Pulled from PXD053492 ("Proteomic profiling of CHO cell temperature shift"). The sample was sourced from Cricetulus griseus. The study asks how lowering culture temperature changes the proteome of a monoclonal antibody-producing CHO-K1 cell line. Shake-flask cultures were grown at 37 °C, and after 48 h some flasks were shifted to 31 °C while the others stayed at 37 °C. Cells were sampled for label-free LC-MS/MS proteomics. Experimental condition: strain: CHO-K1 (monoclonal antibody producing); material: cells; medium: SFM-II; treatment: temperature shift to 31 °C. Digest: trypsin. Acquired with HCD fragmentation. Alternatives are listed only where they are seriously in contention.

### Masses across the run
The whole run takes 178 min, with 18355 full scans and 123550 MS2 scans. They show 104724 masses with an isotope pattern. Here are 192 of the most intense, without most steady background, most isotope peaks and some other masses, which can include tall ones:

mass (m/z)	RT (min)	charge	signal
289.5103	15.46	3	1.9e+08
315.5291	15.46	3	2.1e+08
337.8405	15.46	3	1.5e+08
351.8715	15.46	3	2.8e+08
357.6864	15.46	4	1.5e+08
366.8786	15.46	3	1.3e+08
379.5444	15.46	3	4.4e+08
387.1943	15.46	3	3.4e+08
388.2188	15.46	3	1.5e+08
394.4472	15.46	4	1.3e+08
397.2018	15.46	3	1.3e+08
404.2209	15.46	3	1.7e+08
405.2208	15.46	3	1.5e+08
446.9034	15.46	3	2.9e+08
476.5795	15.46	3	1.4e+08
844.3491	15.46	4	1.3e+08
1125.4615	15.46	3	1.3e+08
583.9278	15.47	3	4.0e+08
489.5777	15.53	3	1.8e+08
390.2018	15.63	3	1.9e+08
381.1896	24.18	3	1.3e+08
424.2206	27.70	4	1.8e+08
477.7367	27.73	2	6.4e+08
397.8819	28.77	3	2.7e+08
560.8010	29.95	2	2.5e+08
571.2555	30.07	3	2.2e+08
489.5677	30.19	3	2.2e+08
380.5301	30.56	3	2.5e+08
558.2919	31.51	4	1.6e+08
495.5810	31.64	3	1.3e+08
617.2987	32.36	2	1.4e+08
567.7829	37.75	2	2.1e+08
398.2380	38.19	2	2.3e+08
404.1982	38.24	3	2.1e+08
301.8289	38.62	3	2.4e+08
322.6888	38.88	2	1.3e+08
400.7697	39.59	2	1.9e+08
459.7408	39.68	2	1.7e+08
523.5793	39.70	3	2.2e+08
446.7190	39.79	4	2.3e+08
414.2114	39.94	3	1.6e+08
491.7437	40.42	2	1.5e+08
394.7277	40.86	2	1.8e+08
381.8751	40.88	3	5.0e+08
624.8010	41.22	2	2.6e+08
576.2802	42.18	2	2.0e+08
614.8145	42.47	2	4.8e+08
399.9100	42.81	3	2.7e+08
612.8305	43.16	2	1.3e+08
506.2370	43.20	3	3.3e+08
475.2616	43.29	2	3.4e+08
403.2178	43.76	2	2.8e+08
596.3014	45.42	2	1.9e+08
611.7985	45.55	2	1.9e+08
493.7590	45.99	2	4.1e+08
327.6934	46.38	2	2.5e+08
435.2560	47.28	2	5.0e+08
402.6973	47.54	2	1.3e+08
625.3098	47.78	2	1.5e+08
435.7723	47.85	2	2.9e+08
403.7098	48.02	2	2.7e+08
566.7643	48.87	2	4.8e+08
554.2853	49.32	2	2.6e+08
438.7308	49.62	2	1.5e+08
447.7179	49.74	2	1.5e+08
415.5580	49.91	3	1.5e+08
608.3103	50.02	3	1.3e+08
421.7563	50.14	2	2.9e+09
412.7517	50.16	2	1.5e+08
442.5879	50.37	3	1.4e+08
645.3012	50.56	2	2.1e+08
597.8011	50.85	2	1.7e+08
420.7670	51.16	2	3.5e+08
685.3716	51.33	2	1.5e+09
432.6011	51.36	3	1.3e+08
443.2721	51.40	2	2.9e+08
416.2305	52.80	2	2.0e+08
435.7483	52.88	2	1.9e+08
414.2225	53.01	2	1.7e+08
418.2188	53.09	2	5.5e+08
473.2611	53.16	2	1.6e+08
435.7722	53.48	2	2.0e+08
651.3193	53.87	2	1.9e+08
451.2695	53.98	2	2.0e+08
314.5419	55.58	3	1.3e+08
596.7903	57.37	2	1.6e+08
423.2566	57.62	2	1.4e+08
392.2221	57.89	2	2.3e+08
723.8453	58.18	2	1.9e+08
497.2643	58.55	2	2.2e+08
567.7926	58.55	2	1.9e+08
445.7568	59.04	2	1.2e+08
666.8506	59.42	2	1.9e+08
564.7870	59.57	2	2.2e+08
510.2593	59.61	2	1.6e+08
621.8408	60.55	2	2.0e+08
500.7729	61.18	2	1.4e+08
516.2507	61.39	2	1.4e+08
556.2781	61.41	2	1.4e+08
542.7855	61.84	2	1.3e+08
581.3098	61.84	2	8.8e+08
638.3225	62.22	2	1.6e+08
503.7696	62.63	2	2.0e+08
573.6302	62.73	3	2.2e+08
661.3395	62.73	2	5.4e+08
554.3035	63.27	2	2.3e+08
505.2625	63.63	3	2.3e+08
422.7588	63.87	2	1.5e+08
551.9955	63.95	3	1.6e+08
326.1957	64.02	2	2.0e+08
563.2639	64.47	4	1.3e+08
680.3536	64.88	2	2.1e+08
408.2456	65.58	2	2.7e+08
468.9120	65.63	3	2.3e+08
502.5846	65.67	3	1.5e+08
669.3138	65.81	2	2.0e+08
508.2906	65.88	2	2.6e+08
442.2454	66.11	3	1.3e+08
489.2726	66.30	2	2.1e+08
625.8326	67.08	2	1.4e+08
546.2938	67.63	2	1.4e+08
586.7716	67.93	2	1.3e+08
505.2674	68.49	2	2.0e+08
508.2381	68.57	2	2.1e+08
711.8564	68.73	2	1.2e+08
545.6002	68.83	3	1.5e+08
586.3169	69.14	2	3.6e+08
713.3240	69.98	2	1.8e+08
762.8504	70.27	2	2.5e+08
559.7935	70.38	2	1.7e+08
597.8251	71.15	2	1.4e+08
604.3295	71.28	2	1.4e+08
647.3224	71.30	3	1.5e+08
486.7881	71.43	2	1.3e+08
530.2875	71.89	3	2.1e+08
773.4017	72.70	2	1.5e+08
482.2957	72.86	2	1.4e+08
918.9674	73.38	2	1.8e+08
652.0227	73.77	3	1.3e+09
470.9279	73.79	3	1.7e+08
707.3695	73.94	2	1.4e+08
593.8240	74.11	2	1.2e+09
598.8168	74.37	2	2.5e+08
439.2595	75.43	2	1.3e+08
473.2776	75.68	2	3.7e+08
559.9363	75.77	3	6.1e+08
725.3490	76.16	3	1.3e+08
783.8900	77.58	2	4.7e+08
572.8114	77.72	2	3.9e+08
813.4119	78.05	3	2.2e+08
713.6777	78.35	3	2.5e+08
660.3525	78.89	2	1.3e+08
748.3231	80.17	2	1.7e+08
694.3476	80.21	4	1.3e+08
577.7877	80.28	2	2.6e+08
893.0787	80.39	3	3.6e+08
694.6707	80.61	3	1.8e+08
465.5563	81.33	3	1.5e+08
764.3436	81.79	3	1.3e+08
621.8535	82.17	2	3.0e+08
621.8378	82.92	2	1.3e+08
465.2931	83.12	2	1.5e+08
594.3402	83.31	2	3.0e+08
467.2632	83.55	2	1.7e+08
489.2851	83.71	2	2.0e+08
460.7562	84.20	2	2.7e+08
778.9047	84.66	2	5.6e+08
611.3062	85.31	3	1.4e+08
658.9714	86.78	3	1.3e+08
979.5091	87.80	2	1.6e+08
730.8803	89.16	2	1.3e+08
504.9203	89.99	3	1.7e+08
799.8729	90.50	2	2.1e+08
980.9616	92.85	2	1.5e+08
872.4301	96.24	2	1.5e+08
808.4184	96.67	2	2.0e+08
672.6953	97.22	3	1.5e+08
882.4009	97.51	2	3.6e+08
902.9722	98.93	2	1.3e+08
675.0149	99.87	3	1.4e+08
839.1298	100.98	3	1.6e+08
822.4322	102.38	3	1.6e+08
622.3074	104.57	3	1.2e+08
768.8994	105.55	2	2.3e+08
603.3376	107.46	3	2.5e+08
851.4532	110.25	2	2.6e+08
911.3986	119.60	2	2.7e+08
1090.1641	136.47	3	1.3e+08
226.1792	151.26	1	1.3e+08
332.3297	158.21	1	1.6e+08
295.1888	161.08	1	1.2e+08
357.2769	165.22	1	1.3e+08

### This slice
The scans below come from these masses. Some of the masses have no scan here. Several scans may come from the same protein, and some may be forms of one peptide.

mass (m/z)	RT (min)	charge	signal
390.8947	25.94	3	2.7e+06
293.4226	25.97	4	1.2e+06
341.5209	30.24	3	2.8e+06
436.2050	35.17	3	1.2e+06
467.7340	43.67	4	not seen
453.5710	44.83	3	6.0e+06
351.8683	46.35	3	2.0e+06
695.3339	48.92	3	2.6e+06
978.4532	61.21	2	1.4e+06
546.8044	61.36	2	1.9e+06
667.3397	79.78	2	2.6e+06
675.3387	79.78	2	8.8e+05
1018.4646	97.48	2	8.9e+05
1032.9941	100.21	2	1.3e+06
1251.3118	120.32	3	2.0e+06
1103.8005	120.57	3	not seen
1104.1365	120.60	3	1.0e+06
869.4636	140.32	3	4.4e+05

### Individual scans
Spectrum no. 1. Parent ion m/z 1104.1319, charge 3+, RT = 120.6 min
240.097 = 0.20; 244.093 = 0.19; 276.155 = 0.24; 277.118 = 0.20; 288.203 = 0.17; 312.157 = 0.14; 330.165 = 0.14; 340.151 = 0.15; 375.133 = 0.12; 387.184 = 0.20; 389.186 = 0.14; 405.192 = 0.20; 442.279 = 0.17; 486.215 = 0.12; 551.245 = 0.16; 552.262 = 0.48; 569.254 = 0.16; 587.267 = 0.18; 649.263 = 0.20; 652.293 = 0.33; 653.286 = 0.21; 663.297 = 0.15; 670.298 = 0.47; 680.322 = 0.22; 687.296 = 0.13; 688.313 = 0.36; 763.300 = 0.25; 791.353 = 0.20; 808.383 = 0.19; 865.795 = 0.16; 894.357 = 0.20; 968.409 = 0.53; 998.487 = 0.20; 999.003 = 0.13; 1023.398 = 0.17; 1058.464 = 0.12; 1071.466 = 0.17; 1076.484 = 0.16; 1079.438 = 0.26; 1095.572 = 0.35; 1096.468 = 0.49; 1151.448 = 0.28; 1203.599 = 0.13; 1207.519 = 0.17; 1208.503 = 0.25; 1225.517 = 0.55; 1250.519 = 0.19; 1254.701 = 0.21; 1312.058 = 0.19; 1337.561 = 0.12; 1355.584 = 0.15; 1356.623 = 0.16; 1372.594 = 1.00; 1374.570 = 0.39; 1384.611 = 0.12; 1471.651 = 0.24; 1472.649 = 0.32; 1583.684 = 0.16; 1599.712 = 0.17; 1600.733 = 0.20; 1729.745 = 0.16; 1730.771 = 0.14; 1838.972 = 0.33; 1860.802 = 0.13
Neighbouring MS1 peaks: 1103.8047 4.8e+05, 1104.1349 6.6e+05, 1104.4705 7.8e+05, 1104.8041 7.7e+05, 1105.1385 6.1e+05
Suggested sequence: ELDQTTPQYMEN(+0.98)MEQVFEQC(+57.02)QQFEEK, probability 45%; ELDQTTPQYMENMEQVFEQC(+57.02)QQFEEK picked at isotope +1, probability 35%; ELDQTTPQYMENMEQ(+0.98)VFEQC(+57.02)QQFEEK, probability 15%
Peak assignments, assuming the first:
1372.594  y10
1225.517  y9
968.409  y7
1096.468  y8
552.262  y4
670.298  b6-H2O
688.313  b6
1472.649  y11 isotope
1079.438  y8-NH3
1208.503  y9-NH3
1471.651  y11
276.155  y2
680.322  y5
649.263  int. PQYME
387.184  y3-H2O
277.118  int. FE
405.192  y3
791.353  y6-NH3
808.383  y6
244.093  int. DQ
1312.058  y20++
587.267  b5
1599.712  y12
1207.519  b10
1076.484  b9
569.254  b5-H2O
663.297  y5-NH3
340.151  b3-H2O
330.165  a3
486.215  b4
1058.464  b9-H2O

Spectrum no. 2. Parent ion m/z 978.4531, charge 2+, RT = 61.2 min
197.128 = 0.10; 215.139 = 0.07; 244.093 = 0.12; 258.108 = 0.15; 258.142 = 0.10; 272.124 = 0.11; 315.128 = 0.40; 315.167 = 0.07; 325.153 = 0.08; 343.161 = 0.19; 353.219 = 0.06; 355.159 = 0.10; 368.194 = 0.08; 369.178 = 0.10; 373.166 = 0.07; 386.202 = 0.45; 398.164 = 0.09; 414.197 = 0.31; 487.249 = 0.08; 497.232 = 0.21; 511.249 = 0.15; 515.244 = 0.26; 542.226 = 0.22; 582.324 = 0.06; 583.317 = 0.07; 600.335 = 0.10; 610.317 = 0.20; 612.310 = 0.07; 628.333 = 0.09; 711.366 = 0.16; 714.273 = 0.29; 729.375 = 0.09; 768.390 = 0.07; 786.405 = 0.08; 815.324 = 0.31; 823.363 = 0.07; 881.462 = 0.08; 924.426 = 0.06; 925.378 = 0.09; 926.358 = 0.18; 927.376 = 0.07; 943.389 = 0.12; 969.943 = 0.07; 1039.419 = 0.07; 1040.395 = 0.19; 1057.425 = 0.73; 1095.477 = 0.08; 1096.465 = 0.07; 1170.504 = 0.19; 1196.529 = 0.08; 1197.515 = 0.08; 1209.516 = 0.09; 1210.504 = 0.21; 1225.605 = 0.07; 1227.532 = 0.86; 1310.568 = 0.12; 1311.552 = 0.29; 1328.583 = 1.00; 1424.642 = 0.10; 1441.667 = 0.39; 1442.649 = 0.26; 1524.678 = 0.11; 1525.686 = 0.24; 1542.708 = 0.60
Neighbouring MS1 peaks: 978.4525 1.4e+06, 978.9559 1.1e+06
Suggested sequence: AADGVTLTGINQTGDHSGQN, probability 99%
Peak assignments:
1328.583  y13
1227.532  y12
1057.425  y10
1542.708  y15
386.202  a5
315.128  b4
1441.667  y14
815.324  y8
414.197  b5
1311.552  y13-NH3
714.273  y7
515.244  b6
1525.686  y15-NH3
542.226  y5
497.232  b6-H2O
1210.504  y12-NH3
610.317  b7-H2O
1040.395  y10-NH3
343.161  int. ADGV
1170.504  y11
926.358  y9-NH3
711.366  b8-H2O
258.108  b3
244.093  y2-NH3
943.389  y9
1310.568  y13-H2O
1524.678  y15-H2O
272.124  int. DGV
600.335  a7
197.128  int. TL-H2O
1424.642  y14-NH3
258.142  int. GVT
925.378  y9-H2O
729.375  b8
1209.516  y12-H2O
628.333  b7
881.462  b10-H2O
487.249  a6
786.405  b9
1039.419  y10-H2O
215.139  int. TL
1225.605  b13-NH3
969.943  parent-NH3++
768.390  b9-H2O

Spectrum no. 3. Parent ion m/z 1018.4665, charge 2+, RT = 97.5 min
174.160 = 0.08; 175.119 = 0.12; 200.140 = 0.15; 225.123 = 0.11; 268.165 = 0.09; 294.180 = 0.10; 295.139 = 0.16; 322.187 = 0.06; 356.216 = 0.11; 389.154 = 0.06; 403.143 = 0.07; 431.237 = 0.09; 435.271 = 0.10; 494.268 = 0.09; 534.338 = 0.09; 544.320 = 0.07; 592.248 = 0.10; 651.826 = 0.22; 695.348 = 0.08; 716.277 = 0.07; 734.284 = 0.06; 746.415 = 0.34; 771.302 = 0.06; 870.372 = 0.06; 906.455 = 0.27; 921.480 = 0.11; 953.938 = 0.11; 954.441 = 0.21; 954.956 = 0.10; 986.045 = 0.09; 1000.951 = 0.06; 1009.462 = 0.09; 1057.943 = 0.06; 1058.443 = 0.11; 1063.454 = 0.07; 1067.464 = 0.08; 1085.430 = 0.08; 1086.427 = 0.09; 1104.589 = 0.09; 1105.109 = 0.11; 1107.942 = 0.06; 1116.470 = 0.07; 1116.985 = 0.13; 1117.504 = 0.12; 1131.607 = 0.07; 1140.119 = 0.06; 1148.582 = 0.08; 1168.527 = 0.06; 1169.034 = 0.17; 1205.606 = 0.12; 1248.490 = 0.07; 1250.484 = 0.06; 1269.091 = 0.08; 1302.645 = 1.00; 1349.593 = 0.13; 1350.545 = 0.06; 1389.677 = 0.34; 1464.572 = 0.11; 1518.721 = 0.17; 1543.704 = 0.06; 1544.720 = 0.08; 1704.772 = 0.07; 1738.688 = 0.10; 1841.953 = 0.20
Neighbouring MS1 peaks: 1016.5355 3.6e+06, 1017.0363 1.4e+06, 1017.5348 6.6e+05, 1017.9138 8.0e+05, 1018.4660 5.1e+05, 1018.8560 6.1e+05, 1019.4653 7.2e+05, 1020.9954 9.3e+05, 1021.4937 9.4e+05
Suggested sequence: TTEGEESPGELC(+57.02)PDVLFR, probability 99%
Peak assignments:
1302.645  y11
746.415  y6
1389.677  y12
906.455  y7
651.826  y11++
1518.721  y13
1205.606  y10
175.119  y1
435.271  y3
1009.462  parent-H2O++
534.338  y4
695.348  y12++
1148.582  y9
403.143  int. GEES
716.277  b7-H2O
1704.772  y15
734.284  b7
322.187  y2

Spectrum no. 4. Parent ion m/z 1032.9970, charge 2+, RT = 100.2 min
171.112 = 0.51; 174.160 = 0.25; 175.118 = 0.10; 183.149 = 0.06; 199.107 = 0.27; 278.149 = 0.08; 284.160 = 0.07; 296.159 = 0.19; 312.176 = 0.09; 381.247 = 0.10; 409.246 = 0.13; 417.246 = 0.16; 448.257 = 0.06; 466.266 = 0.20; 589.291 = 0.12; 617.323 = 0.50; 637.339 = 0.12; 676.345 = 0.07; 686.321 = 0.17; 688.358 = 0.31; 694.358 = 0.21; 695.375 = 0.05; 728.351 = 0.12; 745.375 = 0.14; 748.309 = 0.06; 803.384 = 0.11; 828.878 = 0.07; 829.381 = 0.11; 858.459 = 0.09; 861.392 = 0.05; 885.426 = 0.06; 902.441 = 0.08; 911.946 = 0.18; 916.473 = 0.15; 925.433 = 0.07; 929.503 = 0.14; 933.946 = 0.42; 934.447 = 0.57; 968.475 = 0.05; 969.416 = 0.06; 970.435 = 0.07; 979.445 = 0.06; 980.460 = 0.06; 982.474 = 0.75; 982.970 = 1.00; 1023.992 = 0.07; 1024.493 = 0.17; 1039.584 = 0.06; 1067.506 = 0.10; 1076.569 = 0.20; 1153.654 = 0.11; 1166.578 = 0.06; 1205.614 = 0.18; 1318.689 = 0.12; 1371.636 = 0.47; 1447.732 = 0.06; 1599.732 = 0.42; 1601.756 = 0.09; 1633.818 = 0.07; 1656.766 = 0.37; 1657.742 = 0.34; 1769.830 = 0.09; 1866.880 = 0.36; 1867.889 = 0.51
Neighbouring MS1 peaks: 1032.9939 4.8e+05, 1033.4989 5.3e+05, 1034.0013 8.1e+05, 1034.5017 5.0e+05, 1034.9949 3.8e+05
Suggested sequence: TPPLGPMPNEDIDVGDLER, probability 99%
Peak assignments:
982.970  y18++ isotope
982.474  y18++
934.447  y17++ isotope
1867.889  y17 isotope
171.112  a2
1371.636  y12
933.946  y17++
1599.732  y14
1656.766  y15
1866.880  y17
688.358  y6
199.107  b2
694.358  b7
466.266  b5
296.159  b3
686.321  y12++
1024.493  parent-NH3++
417.246  y3
916.473  y8
409.246  b4
589.291  y5
829.381  y15++ isotope
803.384  y7
175.118  y1
381.247  a4
1769.830  y16
278.149  b3-H2O
1023.992  parent-H2O++
925.433  y17-NH3++
676.345  b7-H2O
828.878  y15++
885.426  y16++
448.257  b5-H2O

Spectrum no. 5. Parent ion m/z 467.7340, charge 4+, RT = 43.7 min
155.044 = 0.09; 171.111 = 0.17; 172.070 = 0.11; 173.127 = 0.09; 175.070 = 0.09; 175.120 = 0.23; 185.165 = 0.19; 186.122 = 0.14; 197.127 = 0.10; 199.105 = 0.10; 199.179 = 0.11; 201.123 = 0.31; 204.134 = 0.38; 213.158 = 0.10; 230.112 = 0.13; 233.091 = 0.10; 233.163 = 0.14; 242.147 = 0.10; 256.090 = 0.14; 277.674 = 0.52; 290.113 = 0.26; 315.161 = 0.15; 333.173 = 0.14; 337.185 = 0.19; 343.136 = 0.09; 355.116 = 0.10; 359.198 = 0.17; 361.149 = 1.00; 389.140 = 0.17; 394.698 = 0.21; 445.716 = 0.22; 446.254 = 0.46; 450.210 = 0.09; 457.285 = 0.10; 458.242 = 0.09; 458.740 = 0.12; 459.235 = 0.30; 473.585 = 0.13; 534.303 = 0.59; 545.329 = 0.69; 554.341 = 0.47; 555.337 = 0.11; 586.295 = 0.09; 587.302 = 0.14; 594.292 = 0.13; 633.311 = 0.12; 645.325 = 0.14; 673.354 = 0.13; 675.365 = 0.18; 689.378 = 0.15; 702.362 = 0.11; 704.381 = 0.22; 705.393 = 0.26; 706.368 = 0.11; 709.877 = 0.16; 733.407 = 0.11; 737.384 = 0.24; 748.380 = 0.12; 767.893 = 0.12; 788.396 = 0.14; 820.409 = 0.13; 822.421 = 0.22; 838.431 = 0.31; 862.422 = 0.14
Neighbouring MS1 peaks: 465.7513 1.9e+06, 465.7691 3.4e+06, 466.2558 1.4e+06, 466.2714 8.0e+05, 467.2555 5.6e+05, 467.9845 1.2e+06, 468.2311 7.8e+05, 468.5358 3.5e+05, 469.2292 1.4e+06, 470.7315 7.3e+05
Suggested sequence: no reliable match

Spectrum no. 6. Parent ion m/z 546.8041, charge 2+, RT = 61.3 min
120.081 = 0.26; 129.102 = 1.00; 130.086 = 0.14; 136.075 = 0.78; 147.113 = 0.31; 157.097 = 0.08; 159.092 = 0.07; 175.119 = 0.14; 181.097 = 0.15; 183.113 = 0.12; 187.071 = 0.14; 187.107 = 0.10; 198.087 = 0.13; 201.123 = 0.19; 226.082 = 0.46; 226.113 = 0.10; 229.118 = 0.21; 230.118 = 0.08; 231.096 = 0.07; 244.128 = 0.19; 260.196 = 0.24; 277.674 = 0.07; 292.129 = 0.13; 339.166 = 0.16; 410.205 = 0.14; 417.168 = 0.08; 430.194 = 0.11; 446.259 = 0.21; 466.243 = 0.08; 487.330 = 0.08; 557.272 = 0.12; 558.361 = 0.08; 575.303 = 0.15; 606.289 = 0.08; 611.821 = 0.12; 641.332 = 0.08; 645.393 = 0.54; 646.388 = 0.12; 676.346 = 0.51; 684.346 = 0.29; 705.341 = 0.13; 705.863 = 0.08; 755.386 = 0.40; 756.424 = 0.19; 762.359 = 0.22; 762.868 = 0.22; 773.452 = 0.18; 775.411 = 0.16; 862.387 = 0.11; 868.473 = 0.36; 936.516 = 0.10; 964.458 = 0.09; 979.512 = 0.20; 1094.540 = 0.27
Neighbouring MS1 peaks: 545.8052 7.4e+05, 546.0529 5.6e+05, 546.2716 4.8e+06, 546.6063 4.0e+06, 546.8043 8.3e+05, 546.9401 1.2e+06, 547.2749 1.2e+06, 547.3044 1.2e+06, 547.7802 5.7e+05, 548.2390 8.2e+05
Suggested sequence: GVYQSALNLK, probability 99%
Peak assignments:
129.102  a2
136.075  imm Y
645.393  y6
147.113  y1
260.196  y2
756.424  y7-NH3
773.452  y7
130.086  y1-NH3
936.516  y8
558.361  y5
157.097  b2
606.289  b6
Probable co-eluting peptide: IDADKDGFVTEGELK, 3+, precursor 546.27. Ions: b2 229.118, y4 446.259, y5 575.303, y9 979.512, y10 1094.540

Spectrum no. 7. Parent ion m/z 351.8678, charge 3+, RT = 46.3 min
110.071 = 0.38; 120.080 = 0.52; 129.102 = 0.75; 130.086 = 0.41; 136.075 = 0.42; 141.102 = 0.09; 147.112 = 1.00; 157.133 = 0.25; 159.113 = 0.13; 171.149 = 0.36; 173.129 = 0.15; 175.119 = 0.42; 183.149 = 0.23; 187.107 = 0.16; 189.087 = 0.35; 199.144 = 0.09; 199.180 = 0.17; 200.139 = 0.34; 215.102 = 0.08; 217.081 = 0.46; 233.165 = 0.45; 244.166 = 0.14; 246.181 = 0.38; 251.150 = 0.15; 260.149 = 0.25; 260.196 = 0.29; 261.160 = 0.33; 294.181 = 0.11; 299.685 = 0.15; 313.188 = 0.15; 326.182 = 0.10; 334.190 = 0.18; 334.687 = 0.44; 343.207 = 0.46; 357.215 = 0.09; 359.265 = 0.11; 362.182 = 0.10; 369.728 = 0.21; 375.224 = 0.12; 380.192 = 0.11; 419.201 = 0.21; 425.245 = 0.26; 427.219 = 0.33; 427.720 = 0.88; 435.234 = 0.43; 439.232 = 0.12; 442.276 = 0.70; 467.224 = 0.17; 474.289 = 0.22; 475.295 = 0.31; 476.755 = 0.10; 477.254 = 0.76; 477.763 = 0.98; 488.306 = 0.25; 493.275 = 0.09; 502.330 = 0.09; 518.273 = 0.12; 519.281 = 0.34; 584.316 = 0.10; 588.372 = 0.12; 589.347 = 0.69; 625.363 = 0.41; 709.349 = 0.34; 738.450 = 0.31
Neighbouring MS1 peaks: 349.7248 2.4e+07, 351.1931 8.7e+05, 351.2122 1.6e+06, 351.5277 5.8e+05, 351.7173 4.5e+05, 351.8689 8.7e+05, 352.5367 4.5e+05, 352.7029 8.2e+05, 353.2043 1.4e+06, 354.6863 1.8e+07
Suggested sequence: VSELHLEVK, probability 99%
Peak assignments:
147.112  y1
477.763  y8++
129.102  y1-H2O
130.086  y1-NH3
625.363  y5
246.181  y2
110.071  imm H
738.450  y6
425.245  y7-H2O++
488.306  y4
369.728  y6++
467.224  int. SELH
187.107  b2
313.188  y5++
159.113  a2
375.224  y3
380.192  int. ELH
362.182  int. ELH-H2O
493.275  int. ELHL
357.215  y3-H2O

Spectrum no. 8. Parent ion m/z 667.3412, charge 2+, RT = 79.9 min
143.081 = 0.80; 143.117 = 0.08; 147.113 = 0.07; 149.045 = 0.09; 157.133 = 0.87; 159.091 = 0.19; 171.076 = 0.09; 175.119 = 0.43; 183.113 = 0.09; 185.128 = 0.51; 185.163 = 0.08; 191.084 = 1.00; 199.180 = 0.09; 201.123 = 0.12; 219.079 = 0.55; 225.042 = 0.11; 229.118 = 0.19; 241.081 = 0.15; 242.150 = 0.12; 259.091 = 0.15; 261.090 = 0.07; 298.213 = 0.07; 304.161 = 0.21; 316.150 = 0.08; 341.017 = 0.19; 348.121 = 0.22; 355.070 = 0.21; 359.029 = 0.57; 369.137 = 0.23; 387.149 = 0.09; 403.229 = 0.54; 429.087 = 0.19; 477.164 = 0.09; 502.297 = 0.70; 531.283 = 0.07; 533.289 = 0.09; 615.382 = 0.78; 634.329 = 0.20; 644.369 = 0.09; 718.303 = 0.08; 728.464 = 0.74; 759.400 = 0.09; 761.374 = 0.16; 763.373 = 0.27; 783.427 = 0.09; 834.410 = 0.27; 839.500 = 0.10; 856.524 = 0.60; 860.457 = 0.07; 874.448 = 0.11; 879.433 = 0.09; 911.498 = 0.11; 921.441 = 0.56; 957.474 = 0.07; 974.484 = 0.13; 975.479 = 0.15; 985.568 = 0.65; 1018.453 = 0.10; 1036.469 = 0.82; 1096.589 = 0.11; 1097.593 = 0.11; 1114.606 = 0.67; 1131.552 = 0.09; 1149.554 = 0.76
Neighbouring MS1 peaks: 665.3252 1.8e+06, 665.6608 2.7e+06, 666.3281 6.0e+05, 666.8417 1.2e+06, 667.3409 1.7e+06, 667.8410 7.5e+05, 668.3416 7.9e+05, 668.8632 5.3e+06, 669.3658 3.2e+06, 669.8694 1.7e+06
Suggested sequence: AILDSAETNLMR, probability 99%
Peak assignments:
157.133  a2
1036.469  y9
1149.554  y10
921.441  y8
185.128  b2
175.119  y1
763.373  y6
834.410  y7
634.329  y5
1018.453  y9-H2O
1131.552  y10-H2O
533.289  y4
316.150  int. LDS
298.213  b3
Probable co-eluting peptide: SMEEQLLVVER, 2+, precursor 666.85. Ions: b2 219.079, y2 304.161, b3 348.121, y3 403.229, b4 477.164, y4 502.297, y5 615.382, b6 718.303, y6 728.464, y7 856.524, y8 985.568, y9 1114.606

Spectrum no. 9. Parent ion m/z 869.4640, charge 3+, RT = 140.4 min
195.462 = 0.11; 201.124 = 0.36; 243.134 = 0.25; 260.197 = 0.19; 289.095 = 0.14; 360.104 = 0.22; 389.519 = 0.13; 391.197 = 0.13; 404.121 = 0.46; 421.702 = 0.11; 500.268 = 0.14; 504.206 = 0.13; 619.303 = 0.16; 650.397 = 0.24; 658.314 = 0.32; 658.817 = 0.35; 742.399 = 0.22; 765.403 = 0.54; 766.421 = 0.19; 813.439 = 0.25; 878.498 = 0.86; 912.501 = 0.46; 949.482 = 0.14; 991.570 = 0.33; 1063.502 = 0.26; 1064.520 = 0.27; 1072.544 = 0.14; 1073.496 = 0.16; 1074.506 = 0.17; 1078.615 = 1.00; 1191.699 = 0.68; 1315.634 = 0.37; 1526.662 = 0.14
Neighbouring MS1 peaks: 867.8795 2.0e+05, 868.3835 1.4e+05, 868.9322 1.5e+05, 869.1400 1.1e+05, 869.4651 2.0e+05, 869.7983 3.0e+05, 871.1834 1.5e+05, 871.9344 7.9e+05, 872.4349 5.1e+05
Suggested sequence: no peptide assigned

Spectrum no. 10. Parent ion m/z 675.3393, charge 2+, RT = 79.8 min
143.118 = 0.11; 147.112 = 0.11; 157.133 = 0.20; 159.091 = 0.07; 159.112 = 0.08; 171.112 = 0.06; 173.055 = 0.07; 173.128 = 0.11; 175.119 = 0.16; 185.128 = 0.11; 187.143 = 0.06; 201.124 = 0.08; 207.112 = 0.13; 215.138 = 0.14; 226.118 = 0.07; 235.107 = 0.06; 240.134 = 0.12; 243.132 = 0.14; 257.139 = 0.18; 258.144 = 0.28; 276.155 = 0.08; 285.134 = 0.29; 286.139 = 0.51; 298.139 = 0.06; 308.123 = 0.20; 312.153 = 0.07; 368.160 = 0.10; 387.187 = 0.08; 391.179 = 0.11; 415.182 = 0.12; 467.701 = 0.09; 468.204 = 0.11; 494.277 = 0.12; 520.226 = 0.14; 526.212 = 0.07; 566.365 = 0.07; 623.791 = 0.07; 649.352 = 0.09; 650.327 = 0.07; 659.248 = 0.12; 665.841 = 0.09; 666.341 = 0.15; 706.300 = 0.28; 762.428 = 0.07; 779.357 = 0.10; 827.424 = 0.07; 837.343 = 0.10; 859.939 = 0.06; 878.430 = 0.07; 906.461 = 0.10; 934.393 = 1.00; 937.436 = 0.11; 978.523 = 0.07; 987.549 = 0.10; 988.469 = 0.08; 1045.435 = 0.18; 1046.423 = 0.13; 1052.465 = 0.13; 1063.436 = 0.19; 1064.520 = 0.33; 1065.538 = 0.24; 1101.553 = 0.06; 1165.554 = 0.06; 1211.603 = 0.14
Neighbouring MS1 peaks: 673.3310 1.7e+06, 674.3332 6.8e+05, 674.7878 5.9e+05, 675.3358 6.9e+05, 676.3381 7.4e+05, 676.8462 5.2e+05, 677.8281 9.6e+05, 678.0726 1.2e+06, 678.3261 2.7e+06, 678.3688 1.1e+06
Relative to scan 8, this peptide measures about 16.00 Da heavier. Recurring here: that scan's b2 and y1. Shifted by that mass: scan 8's y5 to 650.327, y8 to 937.436, y9 to 1052.465, y10 to 1165.554.
Suggested sequence: AILDSAETNLM(+15.99)R, probability 90%
Peak assignments:
157.133  a2
175.119  y1
1052.465  y9
185.128  b2
937.436  y8
988.469  y9-CH4SO
650.327  y5
1165.554  y10
1101.553  y10-CH4SO
Probable co-eluting peptide: DGIEPMWEDEK, 2+, precursor 674.78. Ions: y1 147.112, b2 173.055, y2 276.155, b3 286.139, y3 391.179, b4 415.182, y4 520.226, y5 706.300, y6 837.343, y7 934.393, y8 1063.436

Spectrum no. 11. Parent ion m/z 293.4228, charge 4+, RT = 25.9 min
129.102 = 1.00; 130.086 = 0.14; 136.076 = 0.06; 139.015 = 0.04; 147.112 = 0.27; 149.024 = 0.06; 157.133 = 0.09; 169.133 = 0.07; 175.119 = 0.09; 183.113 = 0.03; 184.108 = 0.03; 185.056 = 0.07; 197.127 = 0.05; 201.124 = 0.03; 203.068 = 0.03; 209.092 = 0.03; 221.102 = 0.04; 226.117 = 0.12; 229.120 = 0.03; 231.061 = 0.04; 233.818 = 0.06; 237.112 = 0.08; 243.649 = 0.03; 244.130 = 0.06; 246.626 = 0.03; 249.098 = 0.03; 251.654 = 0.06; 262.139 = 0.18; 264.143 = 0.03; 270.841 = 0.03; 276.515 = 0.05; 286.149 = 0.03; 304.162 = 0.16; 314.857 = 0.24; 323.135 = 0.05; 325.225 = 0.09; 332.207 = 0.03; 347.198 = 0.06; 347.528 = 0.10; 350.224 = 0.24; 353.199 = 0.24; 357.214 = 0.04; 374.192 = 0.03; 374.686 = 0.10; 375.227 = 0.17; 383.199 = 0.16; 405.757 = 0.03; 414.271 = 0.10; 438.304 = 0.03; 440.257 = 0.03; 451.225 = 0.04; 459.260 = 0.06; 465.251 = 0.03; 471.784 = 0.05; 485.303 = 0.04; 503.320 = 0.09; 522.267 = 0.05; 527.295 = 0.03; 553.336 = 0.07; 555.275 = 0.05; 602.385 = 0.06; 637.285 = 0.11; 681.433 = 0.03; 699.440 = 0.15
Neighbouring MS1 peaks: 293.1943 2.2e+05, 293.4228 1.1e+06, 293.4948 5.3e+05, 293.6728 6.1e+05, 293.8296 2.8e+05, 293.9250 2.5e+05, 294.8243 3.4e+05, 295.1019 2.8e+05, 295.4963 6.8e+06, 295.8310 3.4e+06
Suggested sequence: IDDKPVKIDK, probability 99%
Peak assignments:
129.102  y1-H2O
147.112  y1
350.224  y6++
353.199  y9+++
314.857  y8+++
262.139  y2
375.227  y3
699.440  y6
130.086  y1-NH3
414.271  y7++
325.225  int. KPV
503.320  y4
169.133  int. PV-CO
553.336  int. PVKID
244.130  y2-H2O
602.385  y5
233.818  y6+++
471.784  y8++
197.127  int. PV
276.515  y7+++
231.061  int. DD
485.303  y4-H2O
357.214  y3-H2O
438.304  int. PVKI
201.124  a2
203.068  int. DD-CO
243.649  y4-NH3++
229.120  b2
681.433  y6-H2O
405.757  y7-NH3++

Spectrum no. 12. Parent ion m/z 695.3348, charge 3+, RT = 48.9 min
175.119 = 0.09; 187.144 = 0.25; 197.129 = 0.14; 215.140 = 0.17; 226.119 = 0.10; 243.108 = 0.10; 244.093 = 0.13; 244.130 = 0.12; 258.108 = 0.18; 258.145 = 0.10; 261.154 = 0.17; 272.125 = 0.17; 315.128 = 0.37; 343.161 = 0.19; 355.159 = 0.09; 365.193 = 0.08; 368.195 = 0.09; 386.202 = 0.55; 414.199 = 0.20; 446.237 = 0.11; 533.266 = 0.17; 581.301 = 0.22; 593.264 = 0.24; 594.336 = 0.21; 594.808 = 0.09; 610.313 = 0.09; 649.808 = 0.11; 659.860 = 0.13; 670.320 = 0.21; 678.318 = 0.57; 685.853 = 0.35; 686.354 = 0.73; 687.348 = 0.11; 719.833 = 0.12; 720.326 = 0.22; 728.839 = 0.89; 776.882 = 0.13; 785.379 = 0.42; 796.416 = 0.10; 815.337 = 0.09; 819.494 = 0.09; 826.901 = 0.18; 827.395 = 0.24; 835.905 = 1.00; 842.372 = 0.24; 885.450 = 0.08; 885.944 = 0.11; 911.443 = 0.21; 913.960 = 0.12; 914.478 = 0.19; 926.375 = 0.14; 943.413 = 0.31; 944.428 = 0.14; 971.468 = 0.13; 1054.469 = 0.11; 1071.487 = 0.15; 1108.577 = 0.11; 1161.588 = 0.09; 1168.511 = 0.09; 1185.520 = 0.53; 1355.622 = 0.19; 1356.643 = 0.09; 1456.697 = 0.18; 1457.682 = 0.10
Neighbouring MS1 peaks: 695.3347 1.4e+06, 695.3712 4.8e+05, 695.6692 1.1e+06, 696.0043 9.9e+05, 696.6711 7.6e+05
Relative to scan 2, the neutral mass is about 128.09 Da heavier. The peaks in common include that scan's b3, b4 and b5. Shifted by that mass: that scan's y5 to 670.320 (y6 here), y7 to 842.372 (y8 here), y8 to 943.413 (y9 here), y9 to 1071.487 (y10 here), y10 to 1185.520 (y11 here).
Suggested sequence: AADGVTLTGINQTGDHSGQNK, probability 99%
Peak assignments:
835.905  y16++
728.839  y14++
678.318  y13++
386.202  a5
1185.520  y11
785.379  y15++
315.128  b4
943.413  y9
187.144  int. TL-CO
827.395  y16-NH3++
842.372  y8
593.264  y11++
720.326  y14-NH3++
670.320  y6
414.199  b5
1355.622  y13
343.161  int. ADGV
258.108  b3
826.901  y16-H2O++
1456.697  y14
261.154  y2
215.140  int. TL
272.125  int. DGV
533.266  y5
1071.487  y10
197.129  int. TL-H2O
776.882  y15-NH3++
244.093  int. ADG
971.468  y19++
244.130  y2-NH3
719.833  y14-H2O++
913.960  y18++
885.944  y17++ isotope
446.237  y4
649.808  y12++
1054.469  y10-NH3
243.108  int. NQ
258.145  int. GVT
610.313  b7-H2O
1168.511  y11-NH3
885.450  y17++

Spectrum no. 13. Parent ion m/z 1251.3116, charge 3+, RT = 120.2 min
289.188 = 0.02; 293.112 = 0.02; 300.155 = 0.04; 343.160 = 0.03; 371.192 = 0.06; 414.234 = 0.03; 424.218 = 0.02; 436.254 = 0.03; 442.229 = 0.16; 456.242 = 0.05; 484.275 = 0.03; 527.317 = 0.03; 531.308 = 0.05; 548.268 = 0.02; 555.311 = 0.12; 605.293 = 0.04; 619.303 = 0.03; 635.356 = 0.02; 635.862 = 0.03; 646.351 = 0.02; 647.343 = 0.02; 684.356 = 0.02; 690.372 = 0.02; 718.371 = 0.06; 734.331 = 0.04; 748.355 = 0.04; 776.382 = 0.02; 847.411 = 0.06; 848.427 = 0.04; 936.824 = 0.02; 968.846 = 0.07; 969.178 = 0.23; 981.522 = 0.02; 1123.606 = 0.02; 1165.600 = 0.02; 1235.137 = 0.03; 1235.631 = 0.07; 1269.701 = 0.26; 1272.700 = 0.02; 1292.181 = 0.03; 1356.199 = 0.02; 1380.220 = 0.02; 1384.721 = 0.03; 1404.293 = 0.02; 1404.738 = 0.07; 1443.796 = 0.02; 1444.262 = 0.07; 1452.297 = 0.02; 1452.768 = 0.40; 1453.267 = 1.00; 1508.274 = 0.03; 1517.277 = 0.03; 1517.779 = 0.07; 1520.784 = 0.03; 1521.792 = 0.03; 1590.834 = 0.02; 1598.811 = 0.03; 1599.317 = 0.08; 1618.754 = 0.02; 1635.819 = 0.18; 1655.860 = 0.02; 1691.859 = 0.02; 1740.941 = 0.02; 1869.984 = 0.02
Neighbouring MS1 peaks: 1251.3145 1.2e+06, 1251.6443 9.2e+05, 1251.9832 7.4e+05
Suggested sequence: AEVAAIYEPPQIGTQN(+0.98)SLELLEDPKAEVVDEIAAK, probability 45%; AEVAAIYEPPQIGTQ(+0.98)NSLELLEDPKAEVVDEIAAK, probability 20%
The fragments leave the site open.
Peak assignments, assuming the first:
1453.267  y27++
1269.701  y12
442.229  b5
555.311  b6
1599.317  y29++
1235.631  y23++
1404.738  y26++
1444.262  y27-H2O++
1517.779  y28++
371.192  b4
847.411  b8
718.371  b7
531.308  y5
300.155  b3
436.254  int. PPQI
635.862  y12++ isotope
414.234  y8-NH3++
1384.721  y13
1292.181  y24++
527.317  a6
1655.860  y30++
1356.199  y25++
289.188  y3
635.356  y12++
684.356  y13-NH3++
293.112  int. YE
424.218  b5-H2O
646.351  y6

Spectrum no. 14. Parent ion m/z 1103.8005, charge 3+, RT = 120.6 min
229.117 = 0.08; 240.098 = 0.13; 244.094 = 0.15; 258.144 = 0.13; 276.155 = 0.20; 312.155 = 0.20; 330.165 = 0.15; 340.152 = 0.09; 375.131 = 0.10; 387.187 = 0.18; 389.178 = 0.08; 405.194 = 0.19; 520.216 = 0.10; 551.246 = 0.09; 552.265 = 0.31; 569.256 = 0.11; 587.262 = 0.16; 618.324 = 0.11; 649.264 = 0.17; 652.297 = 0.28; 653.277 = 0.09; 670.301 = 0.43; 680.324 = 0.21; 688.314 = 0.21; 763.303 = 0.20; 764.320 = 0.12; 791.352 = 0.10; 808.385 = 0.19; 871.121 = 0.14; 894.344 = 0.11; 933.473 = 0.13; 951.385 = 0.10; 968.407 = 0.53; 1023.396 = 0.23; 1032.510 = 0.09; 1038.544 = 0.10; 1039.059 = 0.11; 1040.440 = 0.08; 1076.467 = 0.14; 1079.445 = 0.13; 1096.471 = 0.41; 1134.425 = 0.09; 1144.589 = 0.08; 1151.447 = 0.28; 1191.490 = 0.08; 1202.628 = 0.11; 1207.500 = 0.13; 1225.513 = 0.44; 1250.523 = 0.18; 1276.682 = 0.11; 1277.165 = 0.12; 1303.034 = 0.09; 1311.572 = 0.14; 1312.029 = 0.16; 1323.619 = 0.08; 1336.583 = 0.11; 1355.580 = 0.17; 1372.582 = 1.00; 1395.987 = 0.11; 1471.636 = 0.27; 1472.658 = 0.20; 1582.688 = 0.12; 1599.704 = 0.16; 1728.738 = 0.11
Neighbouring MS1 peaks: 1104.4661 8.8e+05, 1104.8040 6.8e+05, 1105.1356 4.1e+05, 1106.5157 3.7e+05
Suggested sequence: ELDQTTPQYMENMEQVFEQC(+57.02)QQFEEK, probability 99%
Peak assignments:
1372.582  y10
968.407  y7
1225.513  y9
670.301  b6-H2O
1096.471  y8
552.265  y4
1471.636  y11
688.314  b6
680.324  y5
276.155  y2
763.303  int. PQYMEN
808.385  y6
405.194  y3
387.187  y3-H2O
649.264  int. PQYME
1599.704  y12
587.262  b5
244.094  int. DQ
330.165  a3
1207.500  y9-H2O
1079.445  y8-NH3
258.144  y2-H2O
1582.688  y12-NH3
569.256  b5-H2O
1336.583  b11
1728.738  y13
951.385  y7-NH3
375.131  int. MEN
791.352  y6-NH3
1303.034  y20-NH3++
340.152  b3-H2O
229.117  int. LD
389.178  int. PQY

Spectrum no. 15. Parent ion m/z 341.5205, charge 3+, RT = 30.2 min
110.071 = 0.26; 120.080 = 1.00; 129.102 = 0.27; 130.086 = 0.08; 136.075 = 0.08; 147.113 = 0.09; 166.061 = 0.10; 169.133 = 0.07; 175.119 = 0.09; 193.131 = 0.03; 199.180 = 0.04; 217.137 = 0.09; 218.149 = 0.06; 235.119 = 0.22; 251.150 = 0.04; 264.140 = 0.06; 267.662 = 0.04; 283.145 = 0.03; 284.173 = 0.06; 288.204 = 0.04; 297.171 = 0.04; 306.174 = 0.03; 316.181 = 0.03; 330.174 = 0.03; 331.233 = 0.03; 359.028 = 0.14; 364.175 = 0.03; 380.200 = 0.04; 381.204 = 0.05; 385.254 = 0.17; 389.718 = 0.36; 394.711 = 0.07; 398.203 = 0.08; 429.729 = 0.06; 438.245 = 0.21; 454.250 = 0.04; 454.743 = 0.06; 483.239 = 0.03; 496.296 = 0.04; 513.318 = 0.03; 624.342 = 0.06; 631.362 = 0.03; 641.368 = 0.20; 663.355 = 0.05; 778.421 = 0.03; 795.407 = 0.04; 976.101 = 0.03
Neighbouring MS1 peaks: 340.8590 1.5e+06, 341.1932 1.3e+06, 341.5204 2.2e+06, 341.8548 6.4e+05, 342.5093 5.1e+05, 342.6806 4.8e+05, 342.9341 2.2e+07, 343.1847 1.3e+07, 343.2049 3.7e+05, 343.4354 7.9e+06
Suggested sequence: FPHQQPLR, probability 99%
Peak assignments:
120.080  imm F
389.718  y6++
110.071  imm H
235.119  int. PH
438.245  y7++
641.368  y5
385.254  y3
175.119  y1
429.729  y7-NH3++
624.342  y5-NH3
381.204  y6-NH3++
288.204  y2
513.318  y4
364.175  b3-H2O
778.421  y6
193.131  y3++

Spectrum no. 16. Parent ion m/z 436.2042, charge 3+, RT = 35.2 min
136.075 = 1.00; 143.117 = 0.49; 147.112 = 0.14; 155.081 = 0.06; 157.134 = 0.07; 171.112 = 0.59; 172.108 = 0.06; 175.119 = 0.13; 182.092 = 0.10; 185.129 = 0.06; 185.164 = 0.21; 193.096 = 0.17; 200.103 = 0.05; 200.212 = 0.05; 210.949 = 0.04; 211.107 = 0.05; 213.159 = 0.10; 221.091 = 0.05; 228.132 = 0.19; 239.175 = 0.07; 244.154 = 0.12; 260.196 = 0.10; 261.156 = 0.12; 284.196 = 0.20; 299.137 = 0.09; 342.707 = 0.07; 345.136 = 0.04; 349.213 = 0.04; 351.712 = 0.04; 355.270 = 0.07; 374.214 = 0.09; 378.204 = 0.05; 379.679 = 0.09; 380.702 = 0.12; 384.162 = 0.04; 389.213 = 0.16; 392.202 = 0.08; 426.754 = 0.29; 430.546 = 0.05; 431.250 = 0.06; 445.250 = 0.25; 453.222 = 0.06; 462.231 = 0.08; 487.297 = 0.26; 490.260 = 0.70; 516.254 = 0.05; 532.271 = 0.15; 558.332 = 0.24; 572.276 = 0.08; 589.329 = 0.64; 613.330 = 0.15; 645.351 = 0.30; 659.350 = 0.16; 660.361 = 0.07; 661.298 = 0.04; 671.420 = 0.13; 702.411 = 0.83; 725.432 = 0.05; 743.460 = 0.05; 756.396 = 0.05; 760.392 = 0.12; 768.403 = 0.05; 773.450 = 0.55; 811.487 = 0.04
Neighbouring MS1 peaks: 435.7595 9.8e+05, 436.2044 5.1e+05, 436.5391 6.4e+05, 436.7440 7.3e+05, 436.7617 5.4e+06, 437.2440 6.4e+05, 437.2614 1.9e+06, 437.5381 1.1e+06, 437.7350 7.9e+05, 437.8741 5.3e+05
Suggested sequence: YGYYTGDPSKR, probability 90%
Peak assignments:
136.075  imm Y
487.297  y4
193.096  a2
659.350  y6
175.119  y1
244.154  y4++
380.702  y7++
760.392  y7
462.231  y8++
572.276  y10++
453.222  y8-H2O++
221.091  b2
384.162  b3

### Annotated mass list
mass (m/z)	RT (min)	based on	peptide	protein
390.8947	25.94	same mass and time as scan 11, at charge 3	IDDKPVKIDK	Signal peptidase complex subunit 2 (G3IM98)
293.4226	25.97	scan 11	IDDKPVKIDK	Signal peptidase complex subunit 2 (G3IM98)
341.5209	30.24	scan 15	FPHQQPLR	Mrpl38
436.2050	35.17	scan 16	YGYYTGDPSKR	Mgst3
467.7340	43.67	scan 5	unknown	-
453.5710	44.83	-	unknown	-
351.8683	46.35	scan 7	VSELHLEVK	Pacsin2
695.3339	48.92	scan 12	AADGVTLTGINQTGDHSGQNK	Pacsin2
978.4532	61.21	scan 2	AADGVTLTGINQTGDHSGQN	Pacsin2
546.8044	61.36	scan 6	GVYQSALNLK	Trim25
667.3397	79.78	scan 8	AILDSAETNLMR	Trim25
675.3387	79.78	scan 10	AILDSAETNLM(+15.99)R	Trim25
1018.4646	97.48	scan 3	TTEGEESPGELC(+57.02)PDVLFR	Msto1
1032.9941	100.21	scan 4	TPPLGPMPNEDIDVGDLER	Mrpl38
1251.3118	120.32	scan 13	AEVAAIYEPPQIGTQN(+0.98)SLELLEDPKAEVVDEIAAK (only a guess)	Nploc4, if the peptide is right
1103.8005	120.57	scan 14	ELDQTTPQYMENMEQVFEQC(+57.02)QQFEEK	Pacsin2
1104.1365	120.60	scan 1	ELDQTTPQYMEN(+0.98)MEQVFEQC(+57.02)QQFEEK (modification uncertain)	Pacsin2
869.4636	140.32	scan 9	unknown	-

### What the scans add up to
- Scans 1, 2, 7, 12 and 14: 4 peptides of Protein kinase C and casein kinase substrate in neurons 2 (Pacsin2, A0A8C2MPA4). These scans cover residues 93-101, 214-239 and 320-340 of its 485 residues.
- Scans 4 and 15: 2 peptides of Large ribosomal subunit protein mL38 (Mrpl38, A0A3L7HA03). These scans cover residues 29-47 and 357-364 of its 380 residues.
- Scans 6, 8 and 10: 2 peptides of E3 ubiquitin/ISG15 ligase TRIM25 (Trim25, A0A8C2M594). These scans cover residues 246-257 and 332-341 of its 635 residues.